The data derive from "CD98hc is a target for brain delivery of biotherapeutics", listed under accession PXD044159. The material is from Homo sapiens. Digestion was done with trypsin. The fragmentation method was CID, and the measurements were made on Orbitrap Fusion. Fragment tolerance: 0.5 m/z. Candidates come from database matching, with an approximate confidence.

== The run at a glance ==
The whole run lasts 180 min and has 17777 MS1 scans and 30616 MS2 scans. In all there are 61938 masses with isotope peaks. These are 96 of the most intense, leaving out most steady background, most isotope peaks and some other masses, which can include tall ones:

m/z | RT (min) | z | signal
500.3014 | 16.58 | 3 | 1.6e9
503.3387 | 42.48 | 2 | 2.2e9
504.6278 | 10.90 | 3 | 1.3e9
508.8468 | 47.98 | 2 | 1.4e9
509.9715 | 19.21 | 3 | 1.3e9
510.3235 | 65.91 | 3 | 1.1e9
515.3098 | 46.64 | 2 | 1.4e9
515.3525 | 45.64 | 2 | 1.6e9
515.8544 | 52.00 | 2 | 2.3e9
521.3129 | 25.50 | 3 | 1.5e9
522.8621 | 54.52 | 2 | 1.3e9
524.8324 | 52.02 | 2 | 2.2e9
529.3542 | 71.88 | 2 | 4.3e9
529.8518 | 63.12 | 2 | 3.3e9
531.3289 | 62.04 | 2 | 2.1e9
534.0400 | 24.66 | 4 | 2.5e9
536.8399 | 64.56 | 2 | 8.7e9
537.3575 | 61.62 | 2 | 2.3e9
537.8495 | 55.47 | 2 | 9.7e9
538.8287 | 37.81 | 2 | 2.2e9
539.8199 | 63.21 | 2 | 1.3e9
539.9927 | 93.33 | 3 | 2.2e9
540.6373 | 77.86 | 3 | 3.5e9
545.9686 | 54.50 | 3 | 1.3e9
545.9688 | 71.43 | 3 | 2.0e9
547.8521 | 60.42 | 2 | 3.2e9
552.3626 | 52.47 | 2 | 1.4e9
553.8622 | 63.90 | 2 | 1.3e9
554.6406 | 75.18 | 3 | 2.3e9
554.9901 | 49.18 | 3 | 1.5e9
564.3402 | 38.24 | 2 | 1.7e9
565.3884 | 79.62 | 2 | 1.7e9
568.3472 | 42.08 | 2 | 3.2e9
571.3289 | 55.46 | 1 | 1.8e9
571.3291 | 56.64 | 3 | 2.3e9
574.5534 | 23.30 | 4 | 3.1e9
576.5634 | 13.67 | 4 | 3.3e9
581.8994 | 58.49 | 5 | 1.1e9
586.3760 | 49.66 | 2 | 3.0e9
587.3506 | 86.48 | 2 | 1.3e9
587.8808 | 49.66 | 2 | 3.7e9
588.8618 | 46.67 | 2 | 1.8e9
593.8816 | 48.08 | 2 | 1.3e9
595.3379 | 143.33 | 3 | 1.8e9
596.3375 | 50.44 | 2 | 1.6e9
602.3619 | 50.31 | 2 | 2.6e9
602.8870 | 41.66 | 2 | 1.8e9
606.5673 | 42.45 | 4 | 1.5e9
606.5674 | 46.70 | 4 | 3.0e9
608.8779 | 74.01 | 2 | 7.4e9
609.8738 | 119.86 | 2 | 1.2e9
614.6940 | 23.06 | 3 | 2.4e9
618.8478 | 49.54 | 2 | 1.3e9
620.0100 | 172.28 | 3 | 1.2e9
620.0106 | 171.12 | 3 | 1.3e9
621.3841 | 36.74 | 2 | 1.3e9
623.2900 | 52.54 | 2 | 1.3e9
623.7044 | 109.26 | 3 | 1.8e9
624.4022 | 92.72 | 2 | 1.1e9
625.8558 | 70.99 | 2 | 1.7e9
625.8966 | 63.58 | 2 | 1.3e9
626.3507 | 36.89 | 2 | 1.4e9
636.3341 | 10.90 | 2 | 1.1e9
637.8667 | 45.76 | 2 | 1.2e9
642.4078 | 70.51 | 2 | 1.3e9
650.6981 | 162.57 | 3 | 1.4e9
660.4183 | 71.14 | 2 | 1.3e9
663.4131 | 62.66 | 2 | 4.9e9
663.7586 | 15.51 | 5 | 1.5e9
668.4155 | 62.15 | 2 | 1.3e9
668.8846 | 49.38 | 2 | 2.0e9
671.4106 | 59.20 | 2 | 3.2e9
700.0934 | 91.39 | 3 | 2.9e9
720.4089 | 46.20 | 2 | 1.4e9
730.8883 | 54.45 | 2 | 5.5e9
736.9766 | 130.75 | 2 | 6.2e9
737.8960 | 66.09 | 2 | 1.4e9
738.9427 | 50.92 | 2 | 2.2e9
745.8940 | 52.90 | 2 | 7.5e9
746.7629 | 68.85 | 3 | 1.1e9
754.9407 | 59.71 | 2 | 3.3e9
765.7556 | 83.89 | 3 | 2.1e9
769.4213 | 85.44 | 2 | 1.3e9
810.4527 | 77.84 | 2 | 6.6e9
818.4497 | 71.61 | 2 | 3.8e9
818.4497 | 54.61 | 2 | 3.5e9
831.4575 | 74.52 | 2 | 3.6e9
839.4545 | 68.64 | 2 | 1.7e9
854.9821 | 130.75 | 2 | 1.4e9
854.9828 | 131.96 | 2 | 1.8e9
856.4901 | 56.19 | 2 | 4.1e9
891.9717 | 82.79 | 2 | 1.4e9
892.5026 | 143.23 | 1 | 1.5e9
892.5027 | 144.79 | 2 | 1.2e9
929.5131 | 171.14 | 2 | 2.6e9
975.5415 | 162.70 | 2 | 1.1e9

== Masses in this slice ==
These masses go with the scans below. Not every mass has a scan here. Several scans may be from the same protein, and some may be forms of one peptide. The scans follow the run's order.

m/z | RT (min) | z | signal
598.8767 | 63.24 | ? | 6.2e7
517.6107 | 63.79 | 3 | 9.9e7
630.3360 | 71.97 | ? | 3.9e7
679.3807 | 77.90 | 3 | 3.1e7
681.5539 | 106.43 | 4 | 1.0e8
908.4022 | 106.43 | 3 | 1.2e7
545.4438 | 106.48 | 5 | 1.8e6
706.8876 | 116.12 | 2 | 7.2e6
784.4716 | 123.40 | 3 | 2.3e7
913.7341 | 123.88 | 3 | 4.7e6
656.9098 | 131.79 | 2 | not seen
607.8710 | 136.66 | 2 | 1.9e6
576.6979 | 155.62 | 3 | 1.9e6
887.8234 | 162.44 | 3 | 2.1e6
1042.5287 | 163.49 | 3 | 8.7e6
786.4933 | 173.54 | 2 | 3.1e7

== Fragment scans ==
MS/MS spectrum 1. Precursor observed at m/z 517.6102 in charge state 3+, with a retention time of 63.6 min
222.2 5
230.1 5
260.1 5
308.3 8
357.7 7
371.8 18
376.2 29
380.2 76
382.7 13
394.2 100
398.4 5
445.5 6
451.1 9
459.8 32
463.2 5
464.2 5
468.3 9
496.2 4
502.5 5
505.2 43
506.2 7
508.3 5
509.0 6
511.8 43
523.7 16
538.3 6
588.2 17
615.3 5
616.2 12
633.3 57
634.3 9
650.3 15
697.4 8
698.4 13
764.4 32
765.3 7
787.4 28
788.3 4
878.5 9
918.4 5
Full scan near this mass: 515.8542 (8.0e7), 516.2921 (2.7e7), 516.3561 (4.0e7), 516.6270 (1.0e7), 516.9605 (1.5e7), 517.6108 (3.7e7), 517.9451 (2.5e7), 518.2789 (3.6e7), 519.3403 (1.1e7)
Fragment matches: y1 +K[+229.1629] 376.2, y2 +E 505.2, y3 +Q 633.3, y4 +M 764.4, y4^2+ 382.7, b2 +[+229.1629]-SF 464.2, b3 +W 650.3, b4 +H 787.4, b4^2+ 394.2, b5 +M 918.4, b5^2+ 459.8, b6^2+ +Q 523.7, b7^2+ +E 588.2, y3-H2O 615.3, y3-NH3 616.2, y5^2+ or b5-H2O^2+ 451.1, prec-H2O^3+ 511.8, y2 isotope 506.2, y3 isotope 634.3, y4 isotope 765.3, b4 isotope 788.3
Ranked matches:
* [+229.1629]-SFWHMQEK[+229.1629] - very high, 99%
From: Laminin subunit beta-2 (LAMB2, P55268)

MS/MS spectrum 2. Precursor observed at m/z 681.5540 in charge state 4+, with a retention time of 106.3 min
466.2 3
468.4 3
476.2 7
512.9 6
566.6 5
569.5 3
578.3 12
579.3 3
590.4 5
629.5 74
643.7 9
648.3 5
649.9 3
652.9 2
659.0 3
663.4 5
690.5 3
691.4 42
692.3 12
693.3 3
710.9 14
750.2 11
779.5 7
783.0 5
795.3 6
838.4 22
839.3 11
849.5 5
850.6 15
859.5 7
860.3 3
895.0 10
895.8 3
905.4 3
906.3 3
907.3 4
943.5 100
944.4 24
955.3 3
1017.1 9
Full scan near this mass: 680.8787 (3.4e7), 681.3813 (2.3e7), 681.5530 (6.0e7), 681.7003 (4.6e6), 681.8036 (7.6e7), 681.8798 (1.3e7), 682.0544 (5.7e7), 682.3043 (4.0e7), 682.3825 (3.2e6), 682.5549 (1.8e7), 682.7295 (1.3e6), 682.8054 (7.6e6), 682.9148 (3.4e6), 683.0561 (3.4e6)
Fragment matches: y3 +WDR 476.2, y5 +GD 648.3, y6 +F 795.3, y7 +C[+57.0215] 955.3, y11^2+ 710.9, y12^2+ +H 779.5, y13^2+ +C[+57.0215] 859.5, y14^2+ +A 895.0, y15^2+ +P 943.5, y15^3+ 629.5, y16^2+ +F 1017.1, b4 578.3, b5 +I 691.4, b6 +F 838.4, b13^2+ 849.5, b18^3+ 750.2, a5 663.4, b20^3+ or y13-H2O^2+ 850.6, b4 isotope 579.3, b5 isotope 692.3, b6 isotope 839.3
Ranked matches:
* [+229.1629]-GFSGIFPAC[+57.0215]HPC[+57.0215]HAC[+57.0215]FGDWDR - very high, 99%
From: Laminin subunit beta-2 (LAMB2, P55268)

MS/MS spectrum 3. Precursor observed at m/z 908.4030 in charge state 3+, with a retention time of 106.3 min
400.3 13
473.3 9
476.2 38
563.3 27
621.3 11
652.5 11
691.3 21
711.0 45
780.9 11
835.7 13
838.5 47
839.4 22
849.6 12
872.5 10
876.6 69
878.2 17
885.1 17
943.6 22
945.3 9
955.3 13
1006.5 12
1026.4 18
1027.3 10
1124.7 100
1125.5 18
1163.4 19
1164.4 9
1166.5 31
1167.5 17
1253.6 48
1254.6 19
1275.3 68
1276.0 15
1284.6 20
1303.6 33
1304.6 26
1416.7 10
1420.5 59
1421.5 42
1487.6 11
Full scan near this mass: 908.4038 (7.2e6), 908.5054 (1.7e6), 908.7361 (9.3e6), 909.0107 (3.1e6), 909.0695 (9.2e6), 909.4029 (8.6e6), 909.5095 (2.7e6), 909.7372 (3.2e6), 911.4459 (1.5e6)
The same neutral mass as scan 2, in a different charge state and at about the same time. Recurring here: that scan's b5, b6, b13^2+, y3, y7, y11^2+ and y15^2+.
Fragment matches: y3 +WDR 476.2, y7 955.3, y8 +A 1026.4, y9 +H 1163.4, y11 +PC[+57.0215] 1420.5, y11^2+ 711.0, y15^2+ 943.6, b5 691.3, b6 +F 838.5, b8 +PA 1006.5, b9 +C[+57.0215] 1166.5, b10 +H 1303.6, b10^2+ 652.5, b12^2+ +PC[+57.0215] 780.9, b13^2+ +H 849.6, b14^2+ +A 885.1, b18^2+ 1124.7, b20^2+ +WD 1275.3, b6 isotope 839.4, y8 isotope 1027.3, y9 isotope 1164.4, b9 isotope 1167.5, b10 isotope 1304.6, y11 isotope 1421.5
Ranked matches:
* [+229.1629]-GFSGIFPAC[+57.0215]HPC[+57.0215]HAC[+57.0215]FGDWDR - very high, 99%
From: Laminin subunit beta-2 (LAMB2, P55268)

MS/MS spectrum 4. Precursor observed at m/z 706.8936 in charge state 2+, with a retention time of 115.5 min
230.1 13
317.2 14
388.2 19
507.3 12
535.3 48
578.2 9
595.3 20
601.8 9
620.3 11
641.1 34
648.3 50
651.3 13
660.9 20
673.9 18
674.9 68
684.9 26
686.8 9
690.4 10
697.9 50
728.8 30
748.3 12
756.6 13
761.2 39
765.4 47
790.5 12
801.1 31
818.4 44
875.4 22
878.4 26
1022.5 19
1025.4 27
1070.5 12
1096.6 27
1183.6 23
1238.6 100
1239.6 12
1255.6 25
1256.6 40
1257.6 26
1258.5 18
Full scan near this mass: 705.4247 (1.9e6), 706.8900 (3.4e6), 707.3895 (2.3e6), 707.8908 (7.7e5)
Fragment matches: y5 595.3, y7 +GI 765.4, y8 +I 878.4, y9 +F 1025.4, y10 +A 1096.6, b1 +[+229.1629]-S 317.2, b2 +A 388.2, b3 +F 535.3, b4 +I 648.3, b6 +GI 818.4, b7 +G 875.4, b8 +F 1022.5, b10 +TD 1238.6, y5-NH3 578.2, y7-NH3 748.3, a3 507.3, a4 620.3, a6 790.5, prec-H2O^2+ 697.9, b10 isotope 1239.6
Ranked matches:
* [+229.1629]-SAFIGIGFTDR - very high, 99%
From: Adaptin ear-binding coat-associated protein 1 (NECAP1, Q8NC96)

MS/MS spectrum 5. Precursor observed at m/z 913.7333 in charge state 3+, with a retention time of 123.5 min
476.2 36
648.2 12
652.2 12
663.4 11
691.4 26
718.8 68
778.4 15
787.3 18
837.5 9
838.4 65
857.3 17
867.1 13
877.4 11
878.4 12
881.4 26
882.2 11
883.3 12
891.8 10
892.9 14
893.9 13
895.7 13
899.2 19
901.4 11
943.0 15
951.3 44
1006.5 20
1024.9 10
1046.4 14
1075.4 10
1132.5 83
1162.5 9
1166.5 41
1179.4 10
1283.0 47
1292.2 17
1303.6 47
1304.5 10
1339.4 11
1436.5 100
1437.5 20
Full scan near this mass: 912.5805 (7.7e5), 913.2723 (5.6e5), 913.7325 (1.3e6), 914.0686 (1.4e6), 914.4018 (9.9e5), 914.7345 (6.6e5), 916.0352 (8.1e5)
Against scan 3, this peptide measures about 15.99 Da heavier. The peaks in common include that scan's b5, b6, b8, b9, b10, b10^2+ and y3. Moved by the same mass, divided by the ion's charge: scan 3's b13^2+ to 857.3, b14^2+ to 892.9, b18^2+ to 1132.5, b20^2+ to 1283.0, y9 to 1179.4.
Fragment matches: y3 +WDR 476.2, y5 +GD 648.2, y9 1179.4, y10 +C[+57.0215] 1339.4, y11 +P 1436.5, y11^2+ 718.8, y12^2+ +H 787.3, y13^2+ +C[+57.0215] 867.1, y15^2+ +PA 951.3, y16^2+ +F 1024.9, b5 691.4, b6 +F 838.4, b8 +PA 1006.5, b9 +C[+57.0215] 1166.5, b10 +H 1303.6, b10^2+ 652.2, b13^2+ +PC[+57.0215]H[+15.9949] 857.3, b14^2+ +A 892.9, b16^2+ +C[+57.0215]F 1046.4, b17^2+ +G 1075.4, b18^2+ +D 1132.5, b20^2+ +WD 1283.0, y9-NH3 1162.5, a5 663.4, b10 isotope 1304.5, y11 isotope 1437.5
Ranked matches:
* [+229.1629]-GFSGIFPAC[+57.0215]HPC[+57.0215]H[+15.9949]AC[+57.0215]FGDWDR - low, 60%
* [+229.1629]-GFSGIFPAC[+57.0215]HP[+15.9949]C[+57.0215]HAC[+57.0215]FGDWDR - very low, 30%
From: Laminin subunit beta-2 (LAMB2, P55268)

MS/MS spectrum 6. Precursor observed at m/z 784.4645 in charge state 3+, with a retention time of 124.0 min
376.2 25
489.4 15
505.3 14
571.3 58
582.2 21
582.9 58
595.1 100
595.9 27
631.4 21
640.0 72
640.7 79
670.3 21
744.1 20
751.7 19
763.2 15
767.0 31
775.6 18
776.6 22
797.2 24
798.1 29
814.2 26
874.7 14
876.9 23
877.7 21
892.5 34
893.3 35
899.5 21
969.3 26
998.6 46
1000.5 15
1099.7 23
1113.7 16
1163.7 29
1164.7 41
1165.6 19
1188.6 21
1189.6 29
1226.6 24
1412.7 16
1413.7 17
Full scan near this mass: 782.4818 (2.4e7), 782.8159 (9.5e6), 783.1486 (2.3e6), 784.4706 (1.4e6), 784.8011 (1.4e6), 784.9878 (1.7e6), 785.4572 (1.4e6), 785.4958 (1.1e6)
Fragment matches: y1 +K[+229.1629] 376.2, y2 +E 505.3, y8 1188.6, y8^2+ 595.1, y14^2+ 876.9, b9 1163.7, b12^2+ +PPE 744.1, b14^2+ +NF 874.7, b11-H2O^2+ 670.3, a3 571.3, b9^2+ or b3-NH3 582.2
Ranked matches:
* [+229.1629]-VNRPALGILPPENFVEK[+229.1629] - very high, 98%
From: 4-aminobutyrate aminotransferase, mitochondrial (ABAT, P80404)

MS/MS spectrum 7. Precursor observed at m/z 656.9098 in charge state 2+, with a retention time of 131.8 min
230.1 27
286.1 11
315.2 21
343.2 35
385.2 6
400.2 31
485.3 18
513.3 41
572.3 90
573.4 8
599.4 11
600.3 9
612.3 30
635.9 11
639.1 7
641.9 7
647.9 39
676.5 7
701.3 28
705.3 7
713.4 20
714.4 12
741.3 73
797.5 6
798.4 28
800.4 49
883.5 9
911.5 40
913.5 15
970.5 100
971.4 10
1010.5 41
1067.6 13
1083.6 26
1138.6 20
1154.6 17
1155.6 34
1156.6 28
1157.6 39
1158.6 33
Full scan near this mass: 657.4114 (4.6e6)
Fragment matches: y6 572.3, y7 +Q[+0.9840] 701.3, y8 +V 800.4, y9 +I 913.5, y10 +G 970.5, b1 +[+229.1629]-L 343.2, b2 +G 400.2, b3 +I 513.3, b4 +V 612.3, b5 +Q[+0.9840] 741.3, b6 +G 798.4, b7 +I 911.5, b8 +V 1010.5, b9 +G 1067.6, b10 +A 1138.6, y3-NH3 286.1, y4-NH3 385.2, a1 315.2, a3 485.3, a5 713.4, a7 883.5, prec-H2O^2+ 647.9, y6 isotope 573.4, y10 isotope 971.4
Ranked matches:
* [+229.1629]-LGIVQ[+0.9840]GIVGAR - very high, 99%
From: Laminin subunit beta-2 (LAMB2, P55268)

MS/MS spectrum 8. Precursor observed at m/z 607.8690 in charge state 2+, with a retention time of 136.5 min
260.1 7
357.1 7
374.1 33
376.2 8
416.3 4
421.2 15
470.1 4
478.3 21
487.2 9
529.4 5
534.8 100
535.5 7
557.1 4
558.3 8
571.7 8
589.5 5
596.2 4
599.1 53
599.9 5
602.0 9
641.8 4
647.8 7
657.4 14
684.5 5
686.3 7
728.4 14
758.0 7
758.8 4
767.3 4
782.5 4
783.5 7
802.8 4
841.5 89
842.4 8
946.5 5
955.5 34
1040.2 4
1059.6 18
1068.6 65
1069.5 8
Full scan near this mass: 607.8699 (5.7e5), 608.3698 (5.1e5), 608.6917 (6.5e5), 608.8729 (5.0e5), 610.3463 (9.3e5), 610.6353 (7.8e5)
Fragment matches: y2 +LQ 260.1, y3 +N 374.1, y4 +I 487.2, y5 +A 558.3, y6 +Q 686.3, b2 +[+229.1629]-SV 416.3, b3 +L 529.4, b4 +Q 657.4, b5 +A 728.4, b6 +I 841.5, b7 +N 955.5, b8 +L 1068.6, y3-NH3 357.1, y4-NH3 470.1, prec-H2O^2+ 599.1, b6 isotope 842.4, b8 isotope 1069.5
Ranked matches:
* [+229.1629]-SVLQAINLQ - very high, 99%
From: Laminin subunit beta-2 (LAMB2, P55268)

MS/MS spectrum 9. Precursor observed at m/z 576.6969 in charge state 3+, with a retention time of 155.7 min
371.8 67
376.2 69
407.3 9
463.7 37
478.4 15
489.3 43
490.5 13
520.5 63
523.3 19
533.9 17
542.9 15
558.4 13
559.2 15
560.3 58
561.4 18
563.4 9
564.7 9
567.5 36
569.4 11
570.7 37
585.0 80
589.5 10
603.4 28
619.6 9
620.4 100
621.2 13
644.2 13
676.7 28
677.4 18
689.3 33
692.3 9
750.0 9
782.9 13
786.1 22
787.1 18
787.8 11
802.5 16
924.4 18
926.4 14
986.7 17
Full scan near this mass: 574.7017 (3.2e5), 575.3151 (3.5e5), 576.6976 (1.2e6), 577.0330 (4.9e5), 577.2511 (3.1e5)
Fragment matches: y1 +K[+229.1629] 376.2, y2 +L 489.3, y3 +A 560.3, y4 +E 689.3, y5 +L 802.5, y7 +AL 986.7, b4^2+ 371.8, b5^2+ +A 407.3, b6 +L 926.4, b6^2+ 463.7, b7^2+ +L 520.5, b8^2+ +E 585.0, b9^2+ +A 620.4, b10^2+ +L 676.7, prec-H2O^3+ 570.7, y2 isotope 490.5, y3 isotope 561.4
Ranked matches:
* [+229.1629]-RQLDALLEALK[+229.1629] - very high, 99%
From: Laminin subunit beta-2 (LAMB2, P55268)

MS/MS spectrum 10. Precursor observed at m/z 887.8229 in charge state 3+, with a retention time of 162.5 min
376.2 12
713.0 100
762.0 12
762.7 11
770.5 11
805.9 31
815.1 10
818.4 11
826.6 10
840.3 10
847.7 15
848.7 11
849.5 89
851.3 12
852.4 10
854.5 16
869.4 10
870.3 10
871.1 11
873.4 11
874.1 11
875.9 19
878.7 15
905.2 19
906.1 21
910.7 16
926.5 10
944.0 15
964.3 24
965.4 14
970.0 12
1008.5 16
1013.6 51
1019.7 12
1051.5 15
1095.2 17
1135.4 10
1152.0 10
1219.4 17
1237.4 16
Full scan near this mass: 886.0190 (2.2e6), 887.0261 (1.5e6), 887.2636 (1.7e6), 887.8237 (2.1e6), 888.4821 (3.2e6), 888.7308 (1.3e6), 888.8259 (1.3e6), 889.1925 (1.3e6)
Fragment matches: y1 +K[+229.1629] 376.2, y5 770.5, y11^2+ 713.0, y13^2+ +SV 805.9, y14^2+ +S 849.5, y15^2+ +I 906.1, y16^2+ +Q 970.0, y17^2+ +S 1013.6, y18^2+ +Y 1095.2, y19^2+ +L 1152.0, b7 851.3, b8 +I 964.3, b9 +S 1051.5, b11 +SV 1237.4, b8 isotope 965.4
Ranked matches:
* MLDLYSQISSVPIGYSHPALLK[+229.1629] - very high, 99%
From: 4-aminobutyrate aminotransferase, mitochondrial (ABAT, P80404)

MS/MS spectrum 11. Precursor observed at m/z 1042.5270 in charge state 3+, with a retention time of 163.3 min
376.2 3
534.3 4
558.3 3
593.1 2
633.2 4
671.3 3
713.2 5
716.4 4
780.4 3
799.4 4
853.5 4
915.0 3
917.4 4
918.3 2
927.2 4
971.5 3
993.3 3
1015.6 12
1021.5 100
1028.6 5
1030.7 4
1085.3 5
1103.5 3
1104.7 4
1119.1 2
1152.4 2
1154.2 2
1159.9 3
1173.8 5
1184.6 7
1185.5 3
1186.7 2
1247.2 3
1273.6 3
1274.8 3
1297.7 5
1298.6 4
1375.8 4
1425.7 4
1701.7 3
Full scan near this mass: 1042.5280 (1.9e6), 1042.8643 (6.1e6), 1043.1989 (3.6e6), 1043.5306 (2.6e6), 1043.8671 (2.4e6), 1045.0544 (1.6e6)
Compared with scan 1, the neutral mass is about 1574.75 Da heavier. The peaks in common include that scan's y1 and y3. Shifted by that mass, divided by the ion's charge: scan 1's b5^2+ to 1247.2 (b20^2+ here), b7^2+ to 1375.8 (b22^2+ here).
Fragment matches: y1 +K[+229.1629] 376.2, y3 +QE 633.2, y4 +M[+15.9949] 780.4, y5 +H 917.4, y6 +W 1103.5, y13^2+ 915.0, y14^2+ +L 971.5, y15^2+ +V 1021.5, b3 +[+229.1629]-AQE 558.3, b4 +L 671.3, b5 +Q 799.4, b7 +QT 1028.6, b9 +GV 1184.6, b10 +L 1297.7, b12 +GA 1425.7, b14 +FE 1701.7, b19^2+ 1173.8, b20^2+ +M[+15.9949] 1247.2, b22^2+ +QE 1375.8, y5 isotope 918.3, b9 isotope 1185.5, b10 isotope 1298.6
Ranked matches:
* [+229.1629]-AQELQQTGVLGAFESSFWHM[+15.9949]QEK[+229.1629] - very high, 99%
From: Laminin subunit beta-2 (LAMB2, P55268)

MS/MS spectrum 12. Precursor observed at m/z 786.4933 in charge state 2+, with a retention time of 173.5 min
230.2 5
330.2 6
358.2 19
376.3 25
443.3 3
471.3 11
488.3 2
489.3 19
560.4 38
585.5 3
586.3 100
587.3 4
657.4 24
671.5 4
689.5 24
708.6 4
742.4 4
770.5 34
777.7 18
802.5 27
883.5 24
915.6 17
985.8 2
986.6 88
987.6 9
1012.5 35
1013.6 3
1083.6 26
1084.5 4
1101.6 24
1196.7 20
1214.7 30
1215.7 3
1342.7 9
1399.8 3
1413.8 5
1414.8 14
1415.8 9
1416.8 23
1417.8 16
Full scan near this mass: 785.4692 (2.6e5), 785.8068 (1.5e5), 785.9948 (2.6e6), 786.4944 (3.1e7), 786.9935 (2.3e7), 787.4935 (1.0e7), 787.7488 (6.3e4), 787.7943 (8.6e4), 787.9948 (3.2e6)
Compared with scan 9, this peptide measures about 156.10 Da lighter. Shared peaks include that scan's y1, y2, y3, y4, y5 and y7. Moved by the same mass: that scan's b6 to 770.5 (b5 here).
Fragment matches: y1 +K[+229.1629] 376.3, y2 +L 489.3, y3 +A 560.4, y4 +E 689.5, y5 +L 802.5, y6 +L 915.6, y7 +A 986.6, y8 +D 1101.6, y9 +L 1214.7, b1 +[+229.1629]-Q 358.2, b2 +L 471.3, b3 +D 586.3, b4 +A 657.4, b5 +L 770.5, b6 +L 883.5, b7 +E 1012.5, b8 +A 1083.6, b9 +L 1196.7, y4-H2O 671.5, a1 330.2, a2 443.3, a5 742.4, prec-H2O^2+ 777.7, b3 isotope 587.3, y7 isotope 987.6, b7 isotope 1013.6, y9 isotope 1215.7
Ranked matches:
* [+229.1629]-QLDALLEALK[+229.1629] - very high, 99%
From: Laminin subunit beta-2 (LAMB2, P55268)

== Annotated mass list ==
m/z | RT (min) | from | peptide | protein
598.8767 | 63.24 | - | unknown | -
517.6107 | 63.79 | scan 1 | [+229.1629]-SFWHMQEK[+229.1629] | LAMB2
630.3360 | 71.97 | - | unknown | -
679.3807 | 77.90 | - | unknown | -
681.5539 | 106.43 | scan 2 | [+229.1629]-GFSGIFPAC[+57.0215]HPC[+57.0215]HAC[+57.0215]FGDWDR | LAMB2
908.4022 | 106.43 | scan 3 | [+229.1629]-GFSGIFPAC[+57.0215]HPC[+57.0215]HAC[+57.0215]FGDWDR | LAMB2
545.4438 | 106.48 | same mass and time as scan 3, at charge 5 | [+229.1629]-GFSGIFPAC[+57.0215]HPC[+57.0215]HAC[+57.0215]FGDWDR | LAMB2
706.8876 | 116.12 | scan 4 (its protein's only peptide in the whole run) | [+229.1629]-SAFIGIGFTDR | NECAP1 (rests on one peptide)
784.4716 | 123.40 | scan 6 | [+229.1629]-VNRPALGILPPENFVEK[+229.1629] | ABAT
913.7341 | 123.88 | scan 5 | [+229.1629]-GFSGIFPAC[+57.0215]HPC[+57.0215]H[+15.9949]AC[+57.0215]FGDWDR (site uncertain) | LAMB2
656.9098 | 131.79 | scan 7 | [+229.1629]-LGIVQ[+0.9840]GIVGAR | LAMB2
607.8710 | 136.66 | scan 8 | [+229.1629]-SVLQAINLQ | LAMB2
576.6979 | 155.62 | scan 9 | [+229.1629]-RQLDALLEALK[+229.1629] | LAMB2
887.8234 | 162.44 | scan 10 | MLDLYSQISSVPIGYSHPALLK[+229.1629] | ABAT
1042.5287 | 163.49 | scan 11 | [+229.1629]-AQELQQTGVLGAFESSFWHM[+15.9949]QEK[+229.1629] | LAMB2
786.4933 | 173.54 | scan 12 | [+229.1629]-QLDALLEALK[+229.1629] | LAMB2

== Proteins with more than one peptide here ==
- Scans 1, 2, 3, 5, 7, 8, 9, 11 and 12: 7 peptides of Laminin subunit beta-2 (LAMB2, P55268). These scans cover residues 1179-1199, 1215-1248, 1661-1671 and 1782-1790 of its 1798 residues.
- Scans 6 and 10: 2 peptides of 4-aminobutyrate aminotransferase, mitochondrial (ABAT, P80404). These scans cover residues 93-114 and 126-142 of its 500 residues.